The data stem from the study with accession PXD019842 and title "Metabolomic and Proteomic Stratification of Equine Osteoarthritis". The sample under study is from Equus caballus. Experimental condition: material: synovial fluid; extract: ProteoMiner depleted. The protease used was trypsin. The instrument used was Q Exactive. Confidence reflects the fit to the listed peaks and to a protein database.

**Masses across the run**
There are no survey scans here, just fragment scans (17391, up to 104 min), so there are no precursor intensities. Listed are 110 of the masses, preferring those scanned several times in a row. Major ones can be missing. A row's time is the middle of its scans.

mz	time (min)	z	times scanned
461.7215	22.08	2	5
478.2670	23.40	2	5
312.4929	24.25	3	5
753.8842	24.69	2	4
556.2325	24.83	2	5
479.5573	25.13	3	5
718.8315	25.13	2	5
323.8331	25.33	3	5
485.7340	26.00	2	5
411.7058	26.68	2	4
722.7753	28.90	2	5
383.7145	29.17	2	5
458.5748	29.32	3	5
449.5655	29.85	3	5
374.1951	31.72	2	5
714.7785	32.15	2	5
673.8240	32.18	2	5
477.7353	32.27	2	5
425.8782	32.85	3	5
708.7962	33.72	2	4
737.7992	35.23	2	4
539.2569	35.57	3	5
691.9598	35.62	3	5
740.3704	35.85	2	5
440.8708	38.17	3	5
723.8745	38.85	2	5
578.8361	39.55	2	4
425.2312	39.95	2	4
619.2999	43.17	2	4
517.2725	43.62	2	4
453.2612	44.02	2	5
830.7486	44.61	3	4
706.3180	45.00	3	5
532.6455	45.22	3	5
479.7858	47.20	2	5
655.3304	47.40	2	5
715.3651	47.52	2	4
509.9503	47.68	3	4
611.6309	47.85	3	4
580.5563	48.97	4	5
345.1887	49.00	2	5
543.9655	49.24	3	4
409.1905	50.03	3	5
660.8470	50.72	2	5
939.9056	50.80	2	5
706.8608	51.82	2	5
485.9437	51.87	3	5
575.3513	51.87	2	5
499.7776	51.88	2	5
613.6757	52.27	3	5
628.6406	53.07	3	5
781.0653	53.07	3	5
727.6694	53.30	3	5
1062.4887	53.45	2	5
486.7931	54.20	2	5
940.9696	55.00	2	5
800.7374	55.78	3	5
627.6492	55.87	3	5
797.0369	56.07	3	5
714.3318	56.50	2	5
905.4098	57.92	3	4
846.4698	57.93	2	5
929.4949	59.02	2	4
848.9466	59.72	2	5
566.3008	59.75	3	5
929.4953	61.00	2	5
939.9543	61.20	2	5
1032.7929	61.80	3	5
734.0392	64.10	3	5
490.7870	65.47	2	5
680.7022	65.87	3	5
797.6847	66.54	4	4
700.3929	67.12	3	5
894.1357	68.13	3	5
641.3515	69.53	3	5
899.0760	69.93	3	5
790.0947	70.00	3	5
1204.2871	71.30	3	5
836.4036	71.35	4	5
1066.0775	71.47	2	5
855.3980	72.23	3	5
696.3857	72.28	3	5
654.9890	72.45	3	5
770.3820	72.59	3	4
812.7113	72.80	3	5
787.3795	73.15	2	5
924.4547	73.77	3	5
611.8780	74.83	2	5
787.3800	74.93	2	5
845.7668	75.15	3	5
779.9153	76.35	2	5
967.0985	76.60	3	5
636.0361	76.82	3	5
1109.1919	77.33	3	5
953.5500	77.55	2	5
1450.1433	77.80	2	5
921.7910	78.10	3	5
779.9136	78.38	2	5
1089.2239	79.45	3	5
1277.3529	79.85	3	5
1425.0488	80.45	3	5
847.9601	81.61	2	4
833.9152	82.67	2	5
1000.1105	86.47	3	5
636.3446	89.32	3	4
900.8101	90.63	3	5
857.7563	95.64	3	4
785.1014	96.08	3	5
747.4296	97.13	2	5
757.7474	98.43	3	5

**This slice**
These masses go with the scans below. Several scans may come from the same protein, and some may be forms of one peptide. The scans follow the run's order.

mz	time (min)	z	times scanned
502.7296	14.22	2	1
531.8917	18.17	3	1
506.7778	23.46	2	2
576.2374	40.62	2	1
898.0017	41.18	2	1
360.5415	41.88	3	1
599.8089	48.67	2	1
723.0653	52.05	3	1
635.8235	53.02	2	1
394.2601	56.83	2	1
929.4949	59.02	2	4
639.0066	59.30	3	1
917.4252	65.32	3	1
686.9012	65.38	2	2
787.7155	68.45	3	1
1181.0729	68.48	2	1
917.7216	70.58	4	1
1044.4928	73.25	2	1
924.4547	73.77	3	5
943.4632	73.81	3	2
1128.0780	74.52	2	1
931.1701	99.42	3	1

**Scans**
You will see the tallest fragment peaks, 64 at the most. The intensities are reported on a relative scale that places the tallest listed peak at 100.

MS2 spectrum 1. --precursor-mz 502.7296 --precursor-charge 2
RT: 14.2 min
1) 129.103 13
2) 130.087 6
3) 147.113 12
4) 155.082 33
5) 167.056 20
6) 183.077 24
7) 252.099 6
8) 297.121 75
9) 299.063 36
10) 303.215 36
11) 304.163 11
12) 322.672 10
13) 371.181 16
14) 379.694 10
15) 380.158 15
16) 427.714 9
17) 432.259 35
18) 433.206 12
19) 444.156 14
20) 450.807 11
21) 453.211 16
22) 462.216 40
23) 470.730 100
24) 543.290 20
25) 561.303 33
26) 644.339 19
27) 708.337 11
Sequence: [-17.0265]-QANM[+15.9949]EERK - 0.99
Protein: Gelsolin (GSN, Q28372)
Peak identities:
| m/z | ion |
|---|---|
| 147.113 | y1 |
| 303.215 | y2 |
| 432.259 | y3 |
| 561.303 | y4 |
| 708.337 | y5 |
| 183.077 | b2 |
| 297.121 | b3 |
| 444.156 | b4 |
| 129.103 | y1-H2O |
| 130.087 | y1-NH3 |
| 543.290 | y4-H2O |
| 644.339 | y5-CH4SO |
| 380.158 | b4-CH4SO |
| 155.082 | a2 |
| 470.730 | precursor-CH4SO²⁺ |

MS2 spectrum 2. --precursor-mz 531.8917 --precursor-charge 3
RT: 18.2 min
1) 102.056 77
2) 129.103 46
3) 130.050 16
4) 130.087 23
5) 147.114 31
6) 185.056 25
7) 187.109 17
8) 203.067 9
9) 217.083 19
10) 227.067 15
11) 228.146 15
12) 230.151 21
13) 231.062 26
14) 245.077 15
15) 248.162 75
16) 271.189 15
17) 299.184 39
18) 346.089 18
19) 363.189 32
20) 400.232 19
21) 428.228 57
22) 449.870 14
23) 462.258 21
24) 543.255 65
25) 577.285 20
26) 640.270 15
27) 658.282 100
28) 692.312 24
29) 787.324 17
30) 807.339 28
Sequence: RAAEDDEDDDVDTK - 0.99
Protein: Prothymosin alpha (A0A9L0RBN8)
Peak identities:
| m/z | ion |
|---|---|
| 147.114 | y1 |
| 248.162 | y2 |
| 363.189 | y3 |
| 462.258 | y4 |
| 577.285 | y5 |
| 692.312 | y6 |
| 807.339 | y7 |
| 228.146 | b2 |
| 299.184 | b3 |
| 428.228 | b4 |
| 543.255 | b5 |
| 658.282 | b6 |
| 787.324 | b7 |
| 129.103 | y1-H2O |
| 130.087 | y1-NH3 |
| 230.151 | y2-H2O |
| 640.270 | b6-H2O |
| 271.189 | a3 |
| 400.232 | a4 |
| 203.067 | internal DD-CO |
| 217.083 | internal DT |
| 227.067 | internal ED-H2O |
| 231.062 | internal DD |
| 245.077 | internal ED |
| 346.089 | internal DDD |
| 102.056 | immonium E |

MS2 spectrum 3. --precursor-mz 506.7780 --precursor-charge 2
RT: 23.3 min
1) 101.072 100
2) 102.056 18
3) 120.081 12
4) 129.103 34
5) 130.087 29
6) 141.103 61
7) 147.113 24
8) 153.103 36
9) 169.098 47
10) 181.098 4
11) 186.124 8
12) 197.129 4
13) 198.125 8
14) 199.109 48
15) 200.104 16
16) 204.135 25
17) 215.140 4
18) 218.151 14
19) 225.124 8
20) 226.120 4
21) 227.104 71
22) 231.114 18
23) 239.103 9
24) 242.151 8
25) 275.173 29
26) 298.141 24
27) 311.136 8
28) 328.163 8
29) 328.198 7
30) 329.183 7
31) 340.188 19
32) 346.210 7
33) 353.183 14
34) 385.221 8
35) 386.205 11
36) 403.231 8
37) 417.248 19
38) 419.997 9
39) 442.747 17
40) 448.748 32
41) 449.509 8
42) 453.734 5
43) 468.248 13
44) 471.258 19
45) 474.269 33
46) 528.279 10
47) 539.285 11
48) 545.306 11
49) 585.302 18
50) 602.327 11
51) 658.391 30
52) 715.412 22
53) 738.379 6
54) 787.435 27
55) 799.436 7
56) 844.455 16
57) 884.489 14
Sequence: not identified

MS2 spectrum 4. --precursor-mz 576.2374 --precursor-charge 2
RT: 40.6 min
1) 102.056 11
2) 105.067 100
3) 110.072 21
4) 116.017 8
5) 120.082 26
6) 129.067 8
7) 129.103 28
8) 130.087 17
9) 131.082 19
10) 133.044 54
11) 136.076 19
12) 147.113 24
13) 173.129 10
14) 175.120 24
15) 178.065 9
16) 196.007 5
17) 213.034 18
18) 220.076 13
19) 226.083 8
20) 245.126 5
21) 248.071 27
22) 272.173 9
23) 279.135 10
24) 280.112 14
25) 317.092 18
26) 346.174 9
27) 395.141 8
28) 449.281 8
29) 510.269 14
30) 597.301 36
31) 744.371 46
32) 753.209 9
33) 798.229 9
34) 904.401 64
Sequence: SC[+57.0215]C[+57.0215]FSFTSR - 0.99
Protein: C-C motif chemokine (F6RLX6)
Peak identities:
| m/z | ion |
|---|---|
| 175.120 | y1 |
| 510.269 | y4 |
| 597.301 | y5 |
| 744.371 | y6 |
| 904.401 | y7 |
| 248.071 | b2 |
| 245.126 | y2-NH3 |
| 346.174 | y3-NH3 |
| 220.076 | a2 |
| 395.141 | internal C[+57.0215]FS |
| 120.082 | immonium F |
| 133.044 | immonium C(cam) |

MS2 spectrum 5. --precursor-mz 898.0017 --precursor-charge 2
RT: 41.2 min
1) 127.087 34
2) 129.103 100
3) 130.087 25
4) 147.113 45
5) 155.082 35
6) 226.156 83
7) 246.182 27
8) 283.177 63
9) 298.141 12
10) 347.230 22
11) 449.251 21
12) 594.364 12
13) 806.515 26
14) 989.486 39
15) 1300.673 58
Sequence: VLGPKPTLPEATEDTVK - 0.90
Protein: Gelsolin (GSN, Q28372)
Peak identities:
| m/z | ion |
|---|---|
| 147.113 | y1 |
| 246.182 | y2 |
| 347.230 | y3 |
| 989.486 | y9 |
| 1300.673 | y12 |
| 806.515 | b8 |
| 129.103 | y1-H2O |
| 130.087 | y1-NH3 |
| 127.087 | internal GP-CO |
| 155.082 | internal GP |
| 226.156 | internal PK |
| 283.177 | internal GPK |
| 298.141 | internal PEA |

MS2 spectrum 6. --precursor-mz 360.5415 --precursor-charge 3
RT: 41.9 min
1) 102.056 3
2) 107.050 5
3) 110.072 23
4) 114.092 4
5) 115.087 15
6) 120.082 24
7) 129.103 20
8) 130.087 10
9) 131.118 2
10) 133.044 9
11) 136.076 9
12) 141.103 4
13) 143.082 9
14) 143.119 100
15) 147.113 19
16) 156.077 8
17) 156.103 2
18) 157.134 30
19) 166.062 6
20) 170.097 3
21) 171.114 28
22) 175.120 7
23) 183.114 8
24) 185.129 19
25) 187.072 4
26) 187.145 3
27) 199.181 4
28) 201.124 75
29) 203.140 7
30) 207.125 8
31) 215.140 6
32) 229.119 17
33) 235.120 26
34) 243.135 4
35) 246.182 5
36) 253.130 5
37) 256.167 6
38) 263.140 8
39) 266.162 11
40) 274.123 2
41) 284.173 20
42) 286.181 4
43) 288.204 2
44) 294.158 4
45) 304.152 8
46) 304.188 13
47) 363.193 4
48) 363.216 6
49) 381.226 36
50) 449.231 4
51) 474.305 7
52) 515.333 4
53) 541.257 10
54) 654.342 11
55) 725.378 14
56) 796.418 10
Sequence: GLIAALC[+57.0215]PHK - 0.99
Protein: Monocyte differentiation antigen CD14 (CD14, Q9TTT3)
Peak identities:
| m/z | ion |
|---|---|
| 147.113 | y1 |
| 284.173 | y2 |
| 381.226 | y3 |
| 541.257 | y4 |
| 654.342 | y5 |
| 725.378 | y6 |
| 363.193 | y6²⁺ |
| 796.418 | y7 |
| 171.114 | b2 |
| 129.103 | y1-H2O |
| 130.087 | y1-NH3 |
| 266.162 | y2-H2O |
| 363.216 | y3-H2O |
| 143.119 | a2 |
| 115.087 | internal AA-CO |
| 143.082 | internal AA |
| 157.134 | internal IA-CO |
| 185.129 | internal IA |
| 207.125 | internal PH-CO |
| 235.120 | internal PH |
| 256.167 | internal IAA |
| 274.123 | internal LC[+57.0215] |
| 110.072 | immonium H |
| 133.044 | immonium C(cam) |

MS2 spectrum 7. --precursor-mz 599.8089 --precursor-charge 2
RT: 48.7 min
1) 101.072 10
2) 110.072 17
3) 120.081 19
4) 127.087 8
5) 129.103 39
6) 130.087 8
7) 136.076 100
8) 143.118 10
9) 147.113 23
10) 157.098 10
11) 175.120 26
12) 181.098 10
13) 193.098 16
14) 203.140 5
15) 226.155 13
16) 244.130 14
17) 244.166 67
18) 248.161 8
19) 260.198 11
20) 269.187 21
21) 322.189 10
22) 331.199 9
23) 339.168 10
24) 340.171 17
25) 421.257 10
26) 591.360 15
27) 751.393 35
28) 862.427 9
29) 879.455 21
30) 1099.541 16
Sequence: VGYQC[+57.0215]GLVFR - 0.99
Protein: Fibulin-1 (FBLN1, A0A3Q2GXX5)
Peak identities:
| m/z | ion |
|---|---|
| 175.120 | y1 |
| 322.189 | y2 |
| 421.257 | y3 |
| 591.360 | y5 |
| 751.393 | y6 |
| 879.455 | y7 |
| 1099.541 | y9 |
| 157.098 | b2 |
| 862.427 | y7-NH3 |
| 129.103 | a2 |
| 101.072 | immonium Q |
| 120.081 | immonium F |
| 136.076 | immonium Y |

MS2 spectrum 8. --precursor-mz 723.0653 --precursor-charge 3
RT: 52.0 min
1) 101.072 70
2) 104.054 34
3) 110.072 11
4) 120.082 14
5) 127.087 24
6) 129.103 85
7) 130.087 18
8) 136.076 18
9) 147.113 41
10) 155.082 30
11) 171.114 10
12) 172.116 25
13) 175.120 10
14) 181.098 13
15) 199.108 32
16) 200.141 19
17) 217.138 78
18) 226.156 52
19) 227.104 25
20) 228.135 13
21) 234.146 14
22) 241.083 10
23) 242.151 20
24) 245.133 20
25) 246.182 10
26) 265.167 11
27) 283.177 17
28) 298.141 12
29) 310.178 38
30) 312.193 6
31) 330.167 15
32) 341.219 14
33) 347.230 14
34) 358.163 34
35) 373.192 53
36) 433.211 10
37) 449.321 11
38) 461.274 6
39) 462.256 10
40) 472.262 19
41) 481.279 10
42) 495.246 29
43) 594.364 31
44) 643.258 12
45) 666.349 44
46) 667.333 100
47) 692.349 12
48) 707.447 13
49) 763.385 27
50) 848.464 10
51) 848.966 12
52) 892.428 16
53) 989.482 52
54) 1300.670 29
Compared with scan 5, the neutral mass is about 372.19 Da heavier. Shared peaks include scan 5's y1, y2, y3, y9 and y12.
Sequence: MLQVLGPKPTLPEATEDTVK - 0.99
Protein: Gelsolin (GSN, Q28372)
Peak identities:
| m/z | ion |
|---|---|
| 147.113 | y1 |
| 246.182 | y2 |
| 347.230 | y3 |
| 462.256 | y4 |
| 692.349 | y6 |
| 763.385 | y7 |
| 892.428 | y8 |
| 989.482 | y9 |
| 495.246 | y9²⁺ |
| 1300.670 | y12 |
| 848.464 | y16²⁺ |
| 245.133 | b2 |
| 373.192 | b3 |
| 472.262 | b4 |
| 129.103 | y1-H2O |
| 130.087 | y1-NH3 |
| 217.138 | a2 |
| 283.177 | internal GPK |
| 298.141 | internal PEA |
| 312.193 | internal PTL |
| 341.219 | internal LQV |
| 643.258 | internal PEATED |
| 101.072 | immonium Q |
| 104.054 | immonium M |
| 848.966 | y16²⁺ isotope |

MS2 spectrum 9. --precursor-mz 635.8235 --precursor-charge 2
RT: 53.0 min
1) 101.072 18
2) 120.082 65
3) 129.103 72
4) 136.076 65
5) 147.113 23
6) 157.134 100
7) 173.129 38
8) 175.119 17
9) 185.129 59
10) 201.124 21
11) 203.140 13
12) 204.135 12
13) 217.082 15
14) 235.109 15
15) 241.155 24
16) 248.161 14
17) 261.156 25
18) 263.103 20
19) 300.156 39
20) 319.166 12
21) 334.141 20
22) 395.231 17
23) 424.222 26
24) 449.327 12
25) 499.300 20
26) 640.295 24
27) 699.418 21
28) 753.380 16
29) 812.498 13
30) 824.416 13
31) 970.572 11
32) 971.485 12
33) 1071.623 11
Sequence: ALDFALSEYNK - 0.99
Protein: Cystatin C (CST3, A0A3Q2I5T2)
Peak identities:
| m/z | ion |
|---|---|
| 147.113 | y1 |
| 261.156 | y2 |
| 424.222 | y3 |
| 640.295 | y5 |
| 753.380 | y6 |
| 824.416 | y7 |
| 971.485 | y8 |
| 185.129 | b2 |
| 300.156 | b3 |
| 129.103 | y1-H2O |
| 157.134 | a2 |
| 173.129 | internal LS-CO |
| 201.124 | internal LS |
| 217.082 | internal SE |
| 235.109 | internal DF-CO |
| 263.103 | internal DF |
| 334.141 | internal DFA |
| 120.082 | immonium F |
| 136.076 | immonium Y |

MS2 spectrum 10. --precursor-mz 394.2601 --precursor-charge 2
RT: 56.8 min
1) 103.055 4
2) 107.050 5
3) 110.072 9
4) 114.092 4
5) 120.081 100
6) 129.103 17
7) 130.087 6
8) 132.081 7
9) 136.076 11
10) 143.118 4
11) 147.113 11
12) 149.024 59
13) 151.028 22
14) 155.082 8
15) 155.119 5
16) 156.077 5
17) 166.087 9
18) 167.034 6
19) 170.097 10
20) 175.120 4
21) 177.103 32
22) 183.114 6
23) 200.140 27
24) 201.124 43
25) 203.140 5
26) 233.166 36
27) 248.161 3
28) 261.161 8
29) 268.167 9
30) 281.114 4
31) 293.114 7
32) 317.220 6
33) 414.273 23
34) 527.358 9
Sequence: unknown

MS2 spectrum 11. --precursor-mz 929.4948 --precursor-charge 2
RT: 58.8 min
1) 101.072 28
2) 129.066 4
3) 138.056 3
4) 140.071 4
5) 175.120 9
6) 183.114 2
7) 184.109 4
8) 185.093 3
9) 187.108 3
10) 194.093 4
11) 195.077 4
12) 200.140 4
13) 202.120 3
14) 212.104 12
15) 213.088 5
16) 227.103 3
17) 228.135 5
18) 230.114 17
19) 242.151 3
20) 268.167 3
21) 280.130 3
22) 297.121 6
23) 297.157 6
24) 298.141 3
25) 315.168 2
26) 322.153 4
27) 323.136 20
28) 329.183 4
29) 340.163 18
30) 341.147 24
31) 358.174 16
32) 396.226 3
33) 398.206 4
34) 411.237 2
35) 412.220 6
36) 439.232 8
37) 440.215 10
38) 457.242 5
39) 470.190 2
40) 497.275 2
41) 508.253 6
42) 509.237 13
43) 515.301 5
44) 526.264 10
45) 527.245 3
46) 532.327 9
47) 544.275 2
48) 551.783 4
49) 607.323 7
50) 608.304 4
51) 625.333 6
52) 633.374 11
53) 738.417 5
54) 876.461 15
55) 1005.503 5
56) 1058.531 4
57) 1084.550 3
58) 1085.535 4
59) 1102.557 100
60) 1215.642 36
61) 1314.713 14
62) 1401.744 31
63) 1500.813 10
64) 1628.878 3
Sequence: QTQVSVLPEGGETPLFR - 0.99
Protein: Gelsolin (GSN, Q28372)
Peak identities:
| m/z | ion |
|---|---|
| 175.120 | y1 |
| 532.327 | y4 |
| 633.374 | y5 |
| 876.461 | y8 |
| 1005.503 | y9 |
| 1102.557 | y10 |
| 551.783 | y10²⁺ |
| 1215.642 | y11 |
| 1314.713 | y12 |
| 1401.744 | y13 |
| 1500.813 | y14 |
| 1628.878 | y15 |
| 230.114 | b2 |
| 358.174 | b3 |
| 457.242 | b4 |
| 544.275 | b5 |
| 515.301 | y4-NH3 |
| 1084.550 | y10-H2O |
| 1085.535 | y10-NH3 |
| 212.104 | b2-H2O |
| 213.088 | b2-NH3 |
| 340.163 | b3-H2O |
| 341.147 | b3-NH3 |
| 439.232 | b4-H2O |
| 440.215 | b4-NH3 |
| 526.264 | b5-H2O |
| 527.245 | b5-NH3 |
| 625.333 | b6-H2O |
| 738.417 | b7-H2O |
| 101.072 | a1 |
| 202.120 | a2 |
| 187.108 | internal VS |
| 200.140 | internal QV-CO |
| 227.103 | internal PE |
| 228.135 | internal QV |
| 297.157 | internal QVS-H2O |
| 315.168 | internal QVS |
| 329.183 | internal TQV |
| 470.190 | internal PEGGE |

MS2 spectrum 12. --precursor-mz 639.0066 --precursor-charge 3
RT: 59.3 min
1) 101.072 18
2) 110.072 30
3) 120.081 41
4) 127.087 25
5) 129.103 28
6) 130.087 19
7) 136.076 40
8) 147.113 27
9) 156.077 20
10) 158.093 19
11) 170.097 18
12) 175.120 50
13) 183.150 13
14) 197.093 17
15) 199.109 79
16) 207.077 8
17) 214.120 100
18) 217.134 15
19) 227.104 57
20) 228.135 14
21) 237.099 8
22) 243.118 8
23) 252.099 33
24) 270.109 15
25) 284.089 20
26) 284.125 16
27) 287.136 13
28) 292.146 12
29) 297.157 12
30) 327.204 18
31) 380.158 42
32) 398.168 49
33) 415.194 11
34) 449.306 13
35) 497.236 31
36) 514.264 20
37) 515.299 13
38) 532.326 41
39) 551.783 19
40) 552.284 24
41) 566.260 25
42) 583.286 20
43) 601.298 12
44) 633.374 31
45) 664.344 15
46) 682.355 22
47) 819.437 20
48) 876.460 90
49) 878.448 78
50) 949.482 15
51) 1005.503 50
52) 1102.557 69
Relative to scan 11, the neutral mass is about 57.02 Da heavier. Shared peaks include that scan's y1, y4, y5, y8, y9, y10 and y10²⁺. Moved by the same mass: scan 11's b2 to 287.136, b3 to 415.194, b4 to 514.264, b5 to 601.298.
Sequence: [+57.0215]-QTQVSVLPEGGETPLFR - 0.65
Protein: Gelsolin (GSN, Q28372), if the peptide is right
Peak identities:
| m/z | ion |
|---|---|
| 175.120 | y1 |
| 532.326 | y4 |
| 633.374 | y5 |
| 819.437 | y7 |
| 876.460 | y8 |
| 1005.503 | y9 |
| 1102.557 | y10 |
| 551.783 | y10²⁺ |
| 287.136 | b2 |
| 415.194 | b3 |
| 514.264 | b4 |
| 601.298 | b5 |
| 515.299 | y4-NH3 |
| 270.109 | b2-NH3 |
| 398.168 | b3-NH3 |
| 497.236 | b4-NH3 |
| 583.286 | b5-H2O |
| 682.355 | b6-H2O |
| 158.093 | a1 |
| 199.109 | internal TP |
| 227.104 | internal PE |
| 228.135 | internal QV |
| 284.125 | internal PEG |
| 101.072 | immonium Q |
| 120.081 | immonium F |
| 552.284 | y10²⁺ isotope |

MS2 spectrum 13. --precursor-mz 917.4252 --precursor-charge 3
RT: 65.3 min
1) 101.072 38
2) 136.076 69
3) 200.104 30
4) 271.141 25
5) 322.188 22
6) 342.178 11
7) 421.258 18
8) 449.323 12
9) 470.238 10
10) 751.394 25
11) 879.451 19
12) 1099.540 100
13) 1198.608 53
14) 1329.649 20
Relative to scan 7, the neutral mass is about 1551.65 Da heavier. Shared peaks include that scan's y2, y3, y6, y7 and y9.
Sequence: AAQAQGQSC[+57.0215]EYNLMVGYQC[+57.0215]GLVFR - 0.90
Protein: Fibulin-1 (FBLN1, A0A3Q2GXX5)
Peak identities:
| m/z | ion |
|---|---|
| 322.188 | y2 |
| 421.258 | y3 |
| 751.394 | y6 |
| 879.451 | y7 |
| 1099.540 | y9 |
| 1198.608 | y10 |
| 1329.649 | y11 |
| 271.141 | b3 |
| 342.178 | b4 |
| 470.238 | b5 |
| 200.104 | internal AQ |
| 101.072 | immonium Q |
| 136.076 | immonium Y |

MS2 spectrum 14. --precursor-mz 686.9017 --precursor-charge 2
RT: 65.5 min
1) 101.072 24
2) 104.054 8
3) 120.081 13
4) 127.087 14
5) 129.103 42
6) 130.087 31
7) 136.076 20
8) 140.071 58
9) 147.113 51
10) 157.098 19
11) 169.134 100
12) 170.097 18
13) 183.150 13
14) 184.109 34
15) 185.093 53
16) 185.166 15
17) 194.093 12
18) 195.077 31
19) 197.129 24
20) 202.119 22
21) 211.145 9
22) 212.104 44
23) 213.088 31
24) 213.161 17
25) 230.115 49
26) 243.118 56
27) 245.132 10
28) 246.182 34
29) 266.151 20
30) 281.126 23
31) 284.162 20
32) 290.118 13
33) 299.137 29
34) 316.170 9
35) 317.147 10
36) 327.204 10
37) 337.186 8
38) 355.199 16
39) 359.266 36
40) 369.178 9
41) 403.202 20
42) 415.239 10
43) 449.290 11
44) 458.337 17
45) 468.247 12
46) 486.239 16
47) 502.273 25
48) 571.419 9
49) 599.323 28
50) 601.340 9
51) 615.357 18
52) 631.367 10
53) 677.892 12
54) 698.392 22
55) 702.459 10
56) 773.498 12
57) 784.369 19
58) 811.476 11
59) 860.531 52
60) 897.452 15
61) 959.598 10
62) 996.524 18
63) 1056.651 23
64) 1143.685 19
Sequence: QTSPVSAMLVLVK - 0.99
Protein: EGF-containing fibulin-like extracellular matrix protein 1 (EFEMP1, F6PVG3)
Peak identities:
| m/z | ion |
|---|---|
| 147.113 | y1 |
| 246.182 | y2 |
| 359.266 | y3 |
| 458.337 | y4 |
| 571.419 | y5 |
| 702.459 | y6 |
| 773.498 | y7 |
| 860.531 | y8 |
| 959.598 | y9 |
| 1056.651 | y10 |
| 1143.685 | y11 |
| 230.115 | b2 |
| 317.147 | b3 |
| 129.103 | y1-H2O |
| 130.087 | y1-NH3 |
| 212.104 | b2-H2O |
| 213.088 | b2-NH3 |
| 299.137 | b3-H2O |
| 784.369 | b8-H2O |
| 897.452 | b9-H2O |
| 996.524 | b10-H2O |
| 101.072 | a1 |
| 202.119 | a2 |
| 677.892 | precursor-H2O²⁺ |
| 157.098 | internal SP-CO |
| 169.134 | internal PV-CO |
| 185.093 | internal SP |
| 185.166 | internal LV-CO |
| 197.129 | internal PV |
| 213.161 | internal LV |
| 245.132 | internal ML |
| 266.151 | internal SPV-H2O |
| 284.162 | internal SPV |
| 290.118 | internal SAM |
| 316.170 | internal AML |
| 355.199 | internal PVSA |
| 403.202 | internal SAML |
| 415.239 | internal AMLV |
| 486.239 | internal PVSAM |
| 599.323 | internal PVSAML |
| 104.054 | immonium M |

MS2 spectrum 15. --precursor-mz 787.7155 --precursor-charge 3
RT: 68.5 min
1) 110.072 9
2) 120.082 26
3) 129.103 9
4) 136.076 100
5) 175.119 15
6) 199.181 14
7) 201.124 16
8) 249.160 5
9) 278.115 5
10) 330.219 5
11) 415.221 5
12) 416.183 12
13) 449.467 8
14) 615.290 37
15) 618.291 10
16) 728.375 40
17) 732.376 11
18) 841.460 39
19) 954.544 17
Sequence: PATYGQFYGGDSYIILYNYR - 0.90
Protein: Gelsolin (GSN, Q28372)
Peak identities:
| m/z | ion |
|---|---|
| 175.119 | y1 |
| 615.290 | y4 |
| 728.375 | y5 |
| 841.460 | y6 |
| 954.544 | y7 |
| 618.291 | b6 |
| 278.115 | internal YN |
| 120.082 | immonium F |
| 136.076 | immonium Y |

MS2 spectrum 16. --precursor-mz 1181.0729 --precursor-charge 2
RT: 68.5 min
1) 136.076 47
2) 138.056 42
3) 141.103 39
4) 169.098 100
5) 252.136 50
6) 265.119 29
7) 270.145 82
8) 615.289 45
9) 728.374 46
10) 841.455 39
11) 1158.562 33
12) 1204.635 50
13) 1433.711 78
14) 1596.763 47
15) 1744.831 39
The same neutral mass as scan 15, in a different charge state and at about the same time. Recurring here: scan 15's y4, y5 and y6.
Sequence: PATYGQFYGGDSYIILYNYR - 0.90
Protein: Gelsolin (GSN, Q28372)
Peak identities:
| m/z | ion |
|---|---|
| 615.289 | y4 |
| 728.374 | y5 |
| 841.455 | y6 |
| 1204.635 | y9 |
| 1433.711 | y12 |
| 1596.763 | y13 |
| 169.098 | b2 |
| 270.145 | b3 |
| 252.136 | b3-H2O |
| 141.103 | a2 |
| 265.119 | internal TY |
| 136.076 | immonium Y |

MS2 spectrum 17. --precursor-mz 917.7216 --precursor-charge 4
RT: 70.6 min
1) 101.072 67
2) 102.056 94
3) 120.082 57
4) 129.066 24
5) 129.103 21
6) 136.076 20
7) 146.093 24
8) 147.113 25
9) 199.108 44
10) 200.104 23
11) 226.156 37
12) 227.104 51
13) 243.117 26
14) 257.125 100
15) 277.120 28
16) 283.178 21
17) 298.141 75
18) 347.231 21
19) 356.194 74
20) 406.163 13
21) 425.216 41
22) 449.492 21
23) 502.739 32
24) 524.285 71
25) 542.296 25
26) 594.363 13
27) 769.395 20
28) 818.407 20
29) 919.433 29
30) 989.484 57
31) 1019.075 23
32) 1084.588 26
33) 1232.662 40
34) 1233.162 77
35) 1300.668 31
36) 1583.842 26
Sequence: [+57.0215]-AQVSVFEEGAEPEAMLQVLGPKPTLPEATEDTVK - 0.40
Protein: Gelsolin (GSN, Q28372), if the peptide is right
Peak identities:
| m/z | ion |
|---|---|
| 147.113 | y1 |
| 347.231 | y3 |
| 989.484 | y9 |
| 1300.668 | y12 |
| 1232.662 | y23²⁺ |
| 129.066 | b1 |
| 257.125 | b2 |
| 356.194 | b3 |
| 542.296 | b5 |
| 818.407 | b7 |
| 129.103 | y1-H2O |
| 425.216 | b4-H2O |
| 524.285 | b5-H2O |
| 101.072 | a1 |
| 199.108 | internal PT |
| 226.156 | internal PK |
| 227.104 | internal EP |
| 277.120 | internal FE |
| 283.178 | internal GPK |
| 298.141 | internal AEP |
| 406.163 | internal FEE |
| 102.056 | immonium E |
| 120.082 | immonium F |
| 1233.162 | y23²⁺ isotope |

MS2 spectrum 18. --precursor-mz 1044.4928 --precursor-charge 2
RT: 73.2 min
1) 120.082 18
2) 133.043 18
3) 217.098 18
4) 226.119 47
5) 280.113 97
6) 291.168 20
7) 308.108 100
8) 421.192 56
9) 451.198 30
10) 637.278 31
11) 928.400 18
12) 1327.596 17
Sequence: C[+57.0215]FILDLGNNIYQWC[+57.0215]GSK - 0.90
Protein: Gelsolin (GSN, Q28372)
Peak identities:
| m/z | ion |
|---|---|
| 291.168 | y3 |
| 451.198 | y4 |
| 637.278 | y5 |
| 928.400 | y7 |
| 308.108 | b2 |
| 421.192 | b3 |
| 133.043 | a1 |
| 280.113 | a2 |
| 120.082 | immonium F |

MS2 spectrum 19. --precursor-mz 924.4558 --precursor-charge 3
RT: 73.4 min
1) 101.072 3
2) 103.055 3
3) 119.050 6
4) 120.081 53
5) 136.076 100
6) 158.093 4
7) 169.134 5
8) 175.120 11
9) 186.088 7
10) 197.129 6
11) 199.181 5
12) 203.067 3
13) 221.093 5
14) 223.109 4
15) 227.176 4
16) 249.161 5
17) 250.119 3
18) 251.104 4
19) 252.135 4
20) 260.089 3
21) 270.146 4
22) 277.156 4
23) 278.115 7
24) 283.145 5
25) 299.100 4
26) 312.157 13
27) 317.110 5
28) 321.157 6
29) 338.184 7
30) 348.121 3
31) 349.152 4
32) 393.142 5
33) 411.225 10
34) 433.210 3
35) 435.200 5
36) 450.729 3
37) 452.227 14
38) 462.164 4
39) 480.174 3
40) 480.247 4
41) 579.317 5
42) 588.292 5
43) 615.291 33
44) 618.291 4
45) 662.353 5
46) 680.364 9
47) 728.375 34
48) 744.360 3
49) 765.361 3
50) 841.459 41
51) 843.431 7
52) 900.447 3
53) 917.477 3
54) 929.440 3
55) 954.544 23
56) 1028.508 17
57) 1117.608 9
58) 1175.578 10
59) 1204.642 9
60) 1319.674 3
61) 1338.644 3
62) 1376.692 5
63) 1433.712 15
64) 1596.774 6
Relative to scan 16, this peptide measures about 410.21 Da heavier. The peaks in common include scan 16's y4, y5, y6, y9, y12 and y13. Shifted by that mass: scan 16's b2 to 579.317 (b6 here), b3 to 680.364 (b7 here).
Sequence: VPVDPATYGQFYGGDSYIILYNYR - 0.98
Protein: Gelsolin (GSN, Q28372)
Peak identities:
| m/z | ion |
|---|---|
| 175.120 | y1 |
| 338.184 | y2 |
| 452.227 | y3 |
| 615.291 | y4 |
| 728.375 | y5 |
| 841.459 | y6 |
| 954.544 | y7 |
| 1117.608 | y8 |
| 1204.642 | y9 |
| 1319.674 | y10 |
| 1376.692 | y11 |
| 1433.712 | y12 |
| 1596.774 | y13 |
| 197.129 | b2 |
| 411.225 | b4 |
| 579.317 | b6 |
| 680.364 | b7 |
| 843.431 | b8 |
| 900.447 | b9 |
| 1028.508 | b10 |
| 1175.578 | b11 |
| 1338.644 | b12 |
| 158.093 | y1-NH3 |
| 321.157 | y2-NH3 |
| 435.200 | y3-NH3 |
| 662.353 | b7-H2O |
| 169.134 | a2 |
| 186.088 | internal GQ |
| 199.181 | internal II-CO |
| 203.067 | internal DS |
| 221.093 | internal YG |
| 223.109 | internal SY-CO |
| 227.176 | internal II |
| 249.161 | internal YI-CO |
| 250.119 | internal YN-CO |
| 251.104 | internal SY |
| 252.135 | internal PAT-H2O |
| 260.089 | internal GDS |
| 270.146 | internal PAT |
| 277.156 | internal YI |
| 278.115 | internal YN |
| 312.157 | internal PVD |
| 317.110 | internal GGDS |
| 349.152 | internal YGQ |
| 393.142 | internal YGGD |
| 433.210 | internal PATY |
| 480.247 | internal PVDPA |
| 618.291 | internal PATYGQ |
| 101.072 | immonium Q |
| 120.081 | immonium F |
| 136.076 | immonium Y |

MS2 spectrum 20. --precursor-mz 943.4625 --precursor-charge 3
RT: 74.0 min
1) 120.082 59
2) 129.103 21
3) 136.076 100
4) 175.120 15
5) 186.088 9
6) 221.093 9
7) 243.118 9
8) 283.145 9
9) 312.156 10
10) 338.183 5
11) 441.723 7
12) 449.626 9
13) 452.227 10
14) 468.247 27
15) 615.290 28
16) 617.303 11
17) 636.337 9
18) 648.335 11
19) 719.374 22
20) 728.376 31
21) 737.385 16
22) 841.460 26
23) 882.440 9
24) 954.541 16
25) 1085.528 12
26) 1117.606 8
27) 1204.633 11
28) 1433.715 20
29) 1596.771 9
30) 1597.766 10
Against scan 19, the neutral mass is about 57.02 Da heavier. Shared peaks include that scan's y4, y5, y6, y7, y8, y9, y12 and y13. Shifted by that mass: that scan's b4 to 468.247, b6 to 636.337, b7 to 737.385, b10 to 1085.528.
Sequence: [+57.0215]-VPVDPATYGQFYGGDSYIILYNYR - 0.70
Protein: Gelsolin (GSN, Q28372), if the peptide is right
Peak identities:
| m/z | ion |
|---|---|
| 175.120 | y1 |
| 338.183 | y2 |
| 452.227 | y3 |
| 615.290 | y4 |
| 728.376 | y5 |
| 841.460 | y6 |
| 954.541 | y7 |
| 1117.606 | y8 |
| 1204.633 | y9 |
| 1433.715 | y12 |
| 1596.771 | y13 |
| 468.247 | b4 |
| 636.337 | b6 |
| 737.385 | b7 |
| 1085.528 | b10 |
| 719.374 | b7-H2O |
| 882.440 | b8-H2O |
| 129.103 | a1 |
| 186.088 | internal GQ |
| 221.093 | internal YG |
| 312.156 | internal PVD |
| 120.082 | immonium F |
| 136.076 | immonium Y |
| 1597.766 | y13 isotope |

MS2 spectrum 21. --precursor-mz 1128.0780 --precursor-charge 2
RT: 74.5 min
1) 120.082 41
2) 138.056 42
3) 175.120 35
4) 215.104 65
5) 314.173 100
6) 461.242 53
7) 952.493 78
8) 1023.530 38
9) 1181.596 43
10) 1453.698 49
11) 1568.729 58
Sequence: DVVFLIDGSQSAAPEFQYIR - 0.90
Protein: Collagen alpha-3(VI) chain (COL6A3, A0A5F5PTP6)
Peak identities:
| m/z | ion |
|---|---|
| 175.120 | y1 |
| 952.493 | y7 |
| 1023.530 | y8 |
| 1181.596 | y10 |
| 1568.729 | y14 |
| 215.104 | b2 |
| 314.173 | b3 |
| 461.242 | b4 |
| 120.082 | immonium F |

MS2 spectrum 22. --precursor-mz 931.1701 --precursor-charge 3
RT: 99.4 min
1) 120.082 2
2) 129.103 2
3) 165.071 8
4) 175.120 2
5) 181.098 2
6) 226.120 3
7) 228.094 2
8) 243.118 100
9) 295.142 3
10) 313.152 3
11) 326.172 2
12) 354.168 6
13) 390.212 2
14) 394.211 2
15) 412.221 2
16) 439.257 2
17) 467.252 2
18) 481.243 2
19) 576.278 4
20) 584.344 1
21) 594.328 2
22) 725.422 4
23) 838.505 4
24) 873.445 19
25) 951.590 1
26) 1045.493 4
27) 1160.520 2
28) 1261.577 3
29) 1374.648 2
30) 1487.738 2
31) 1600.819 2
Sequence: [-17.0265]-QELLPAGSVSLIILLTDGDPTVGETNR - 0.90
Protein: Inter-alpha-trypsin inhibitor heavy chain 4 (ITIH4, A0A3Q2H3F6)
Peak identities:
| m/z | ion |
|---|---|
| 175.120 | y1 |
| 390.212 | y3 |
| 576.278 | y5 |
| 873.445 | y8 |
| 1045.493 | y10 |
| 1160.520 | y11 |
| 1261.577 | y12 |
| 1374.648 | y13 |
| 1487.738 | y14 |
| 1600.819 | y15 |
| 354.168 | b3 |
| 467.252 | b4 |
| 326.172 | a3 |
| 439.257 | a4 |
| 226.120 | internal PAG |
| 313.152 | internal PAGS |
| 412.221 | internal PAGSV |

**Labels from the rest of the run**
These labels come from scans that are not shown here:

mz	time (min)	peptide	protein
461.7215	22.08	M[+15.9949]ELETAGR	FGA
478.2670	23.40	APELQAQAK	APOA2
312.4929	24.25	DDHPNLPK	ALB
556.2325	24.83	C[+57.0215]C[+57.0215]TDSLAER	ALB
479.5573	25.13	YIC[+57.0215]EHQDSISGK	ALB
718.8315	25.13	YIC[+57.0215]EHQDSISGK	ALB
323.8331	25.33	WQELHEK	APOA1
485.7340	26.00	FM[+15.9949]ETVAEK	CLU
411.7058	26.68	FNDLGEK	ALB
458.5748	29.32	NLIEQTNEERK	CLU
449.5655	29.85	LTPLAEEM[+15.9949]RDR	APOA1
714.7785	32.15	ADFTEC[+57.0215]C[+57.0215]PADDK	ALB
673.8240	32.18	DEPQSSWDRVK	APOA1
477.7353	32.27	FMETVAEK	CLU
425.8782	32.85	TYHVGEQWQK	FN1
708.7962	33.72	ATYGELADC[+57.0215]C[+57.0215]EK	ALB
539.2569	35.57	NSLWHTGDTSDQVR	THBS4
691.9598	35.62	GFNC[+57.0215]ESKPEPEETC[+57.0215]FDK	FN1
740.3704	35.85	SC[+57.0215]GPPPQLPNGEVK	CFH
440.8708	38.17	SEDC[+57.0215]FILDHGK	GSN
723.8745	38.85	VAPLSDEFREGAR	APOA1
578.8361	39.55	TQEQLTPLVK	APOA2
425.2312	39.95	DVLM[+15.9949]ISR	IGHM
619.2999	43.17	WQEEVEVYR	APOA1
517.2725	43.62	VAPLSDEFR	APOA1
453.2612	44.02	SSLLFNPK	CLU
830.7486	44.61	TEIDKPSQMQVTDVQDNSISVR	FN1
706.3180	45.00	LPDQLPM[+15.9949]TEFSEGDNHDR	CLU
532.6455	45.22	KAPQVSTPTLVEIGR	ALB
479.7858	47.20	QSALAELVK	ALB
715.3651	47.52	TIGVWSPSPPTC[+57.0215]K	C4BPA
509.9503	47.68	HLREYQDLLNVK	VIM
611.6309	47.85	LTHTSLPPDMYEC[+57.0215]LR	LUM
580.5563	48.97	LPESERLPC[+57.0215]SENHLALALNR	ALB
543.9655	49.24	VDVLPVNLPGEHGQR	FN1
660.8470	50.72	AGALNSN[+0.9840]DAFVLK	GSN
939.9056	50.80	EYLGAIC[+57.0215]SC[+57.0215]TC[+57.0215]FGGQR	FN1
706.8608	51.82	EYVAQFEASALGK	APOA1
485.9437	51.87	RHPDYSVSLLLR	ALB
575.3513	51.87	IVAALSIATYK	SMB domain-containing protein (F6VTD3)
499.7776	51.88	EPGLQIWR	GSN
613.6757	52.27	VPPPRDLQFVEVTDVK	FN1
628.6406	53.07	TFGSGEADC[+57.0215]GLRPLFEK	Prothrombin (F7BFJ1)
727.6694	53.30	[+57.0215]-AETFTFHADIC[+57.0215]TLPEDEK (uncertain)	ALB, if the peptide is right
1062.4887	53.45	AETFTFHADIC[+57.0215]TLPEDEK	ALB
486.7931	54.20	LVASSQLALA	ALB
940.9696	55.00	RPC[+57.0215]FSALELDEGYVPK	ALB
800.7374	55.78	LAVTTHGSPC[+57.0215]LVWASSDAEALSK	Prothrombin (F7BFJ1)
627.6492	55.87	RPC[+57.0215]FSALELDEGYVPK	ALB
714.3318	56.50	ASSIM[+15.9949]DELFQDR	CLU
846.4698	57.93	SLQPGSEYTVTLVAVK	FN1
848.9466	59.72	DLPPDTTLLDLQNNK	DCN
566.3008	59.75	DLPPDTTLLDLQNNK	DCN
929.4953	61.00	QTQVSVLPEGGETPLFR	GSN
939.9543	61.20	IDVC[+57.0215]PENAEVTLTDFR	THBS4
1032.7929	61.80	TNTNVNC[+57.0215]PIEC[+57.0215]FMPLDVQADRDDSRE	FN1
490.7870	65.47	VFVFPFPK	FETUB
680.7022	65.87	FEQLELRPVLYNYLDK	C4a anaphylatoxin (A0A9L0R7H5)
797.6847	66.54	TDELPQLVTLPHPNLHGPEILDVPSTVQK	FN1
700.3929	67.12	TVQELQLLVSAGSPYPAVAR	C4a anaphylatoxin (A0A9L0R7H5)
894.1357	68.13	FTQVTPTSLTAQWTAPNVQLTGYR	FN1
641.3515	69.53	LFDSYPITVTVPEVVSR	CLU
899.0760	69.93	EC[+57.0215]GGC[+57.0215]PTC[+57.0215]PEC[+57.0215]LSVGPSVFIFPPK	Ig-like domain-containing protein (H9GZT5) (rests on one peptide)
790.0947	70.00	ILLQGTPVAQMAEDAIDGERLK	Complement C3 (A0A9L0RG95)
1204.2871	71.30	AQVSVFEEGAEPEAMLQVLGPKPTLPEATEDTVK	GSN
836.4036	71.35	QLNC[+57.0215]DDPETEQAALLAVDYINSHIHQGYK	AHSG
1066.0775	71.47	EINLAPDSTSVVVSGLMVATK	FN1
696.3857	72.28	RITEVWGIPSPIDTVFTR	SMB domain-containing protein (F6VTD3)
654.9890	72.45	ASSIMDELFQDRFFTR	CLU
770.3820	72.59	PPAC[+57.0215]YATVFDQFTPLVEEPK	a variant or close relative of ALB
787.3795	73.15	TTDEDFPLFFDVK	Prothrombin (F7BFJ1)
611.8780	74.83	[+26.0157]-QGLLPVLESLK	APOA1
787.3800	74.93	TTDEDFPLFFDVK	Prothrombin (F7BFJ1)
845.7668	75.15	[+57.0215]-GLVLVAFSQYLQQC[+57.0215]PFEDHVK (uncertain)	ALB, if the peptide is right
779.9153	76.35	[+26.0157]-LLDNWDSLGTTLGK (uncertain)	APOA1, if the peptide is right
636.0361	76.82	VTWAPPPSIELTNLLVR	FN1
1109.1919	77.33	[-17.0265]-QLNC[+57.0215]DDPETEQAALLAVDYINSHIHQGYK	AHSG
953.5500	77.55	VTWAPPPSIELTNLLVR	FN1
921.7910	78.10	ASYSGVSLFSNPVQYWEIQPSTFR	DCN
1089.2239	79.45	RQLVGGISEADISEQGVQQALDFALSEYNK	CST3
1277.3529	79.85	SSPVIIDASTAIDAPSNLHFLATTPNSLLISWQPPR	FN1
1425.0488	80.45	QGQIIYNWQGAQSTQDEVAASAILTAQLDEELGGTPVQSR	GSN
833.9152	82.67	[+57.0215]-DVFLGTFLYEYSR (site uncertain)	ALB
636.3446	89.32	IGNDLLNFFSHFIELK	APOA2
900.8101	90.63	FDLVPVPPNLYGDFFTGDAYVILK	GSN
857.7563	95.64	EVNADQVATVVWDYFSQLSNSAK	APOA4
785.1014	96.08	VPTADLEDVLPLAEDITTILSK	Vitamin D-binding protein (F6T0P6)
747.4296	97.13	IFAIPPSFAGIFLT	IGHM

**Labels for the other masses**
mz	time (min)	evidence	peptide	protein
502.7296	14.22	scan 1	[-17.0265]-QANM[+15.9949]EERK	GSN
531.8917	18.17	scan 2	RAAEDDEDDDVDTK	Prothymosin alpha (A0A9L0RBN8)
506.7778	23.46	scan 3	unlabelled	-
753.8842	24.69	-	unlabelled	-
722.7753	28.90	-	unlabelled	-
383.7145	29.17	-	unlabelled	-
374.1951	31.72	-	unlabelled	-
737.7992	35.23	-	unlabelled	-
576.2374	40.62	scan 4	SC[+57.0215]C[+57.0215]FSFTSR	C-C motif chemokine (F6RLX6)
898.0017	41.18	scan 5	VLGPKPTLPEATEDTVK	GSN
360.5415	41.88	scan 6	GLIAALC[+57.0215]PHK	CD14
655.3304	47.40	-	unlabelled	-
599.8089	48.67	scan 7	VGYQC[+57.0215]GLVFR	FBLN1
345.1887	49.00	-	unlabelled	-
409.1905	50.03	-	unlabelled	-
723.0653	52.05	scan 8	MLQVLGPKPTLPEATEDTVK	GSN
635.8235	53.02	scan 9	ALDFALSEYNK	CST3
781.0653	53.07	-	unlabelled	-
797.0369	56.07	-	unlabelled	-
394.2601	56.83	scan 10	unlabelled	-
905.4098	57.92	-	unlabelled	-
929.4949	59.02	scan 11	QTQVSVLPEGGETPLFR	GSN
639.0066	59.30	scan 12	[+57.0215]-QTQVSVLPEGGETPLFR (uncertain)	GSN, if the peptide is right
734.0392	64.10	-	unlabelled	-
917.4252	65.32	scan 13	AAQAQGQSC[+57.0215]EYNLMVGYQC[+57.0215]GLVFR	FBLN1
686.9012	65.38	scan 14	QTSPVSAMLVLVK	EFEMP1
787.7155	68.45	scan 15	PATYGQFYGGDSYIILYNYR	GSN
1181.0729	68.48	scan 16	PATYGQFYGGDSYIILYNYR	GSN
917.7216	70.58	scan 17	[+57.0215]-AQVSVFEEGAEPEAMLQVLGPKPTLPEATEDTVK (only a guess)	GSN, if the peptide is right
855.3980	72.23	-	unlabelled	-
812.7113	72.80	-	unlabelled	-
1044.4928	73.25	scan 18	C[+57.0215]FILDLGNNIYQWC[+57.0215]GSK	GSN
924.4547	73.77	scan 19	VPVDPATYGQFYGGDSYIILYNYR	GSN
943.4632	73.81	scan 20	[+57.0215]-VPVDPATYGQFYGGDSYIILYNYR (uncertain)	GSN, if the peptide is right
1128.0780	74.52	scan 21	DVVFLIDGSQSAAPEFQYIR	COL6A3
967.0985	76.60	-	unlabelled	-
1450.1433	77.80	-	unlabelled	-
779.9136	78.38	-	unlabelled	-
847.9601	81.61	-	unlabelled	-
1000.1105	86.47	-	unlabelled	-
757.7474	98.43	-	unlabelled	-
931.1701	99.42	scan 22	[-17.0265]-QELLPAGSVSLIILLTDGDPTVGETNR	ITIH4

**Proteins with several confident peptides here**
- Scans 1, 5, 8, 11, 15, 16, 18 and 19: 7 peptides of Gelsolin (GSN, Q28372). These scans cover residues 164-180, 219-238, 298-305, 323-339 and 407-430 of its 731 residues. Scans 12, 17 and 20 may belong here too.
- Scans 7 and 13: 2 peptides of Fibulin-1 (FBLN1, A0A3Q2GXX5). These scans cover residues 117-140 of its 705 residues.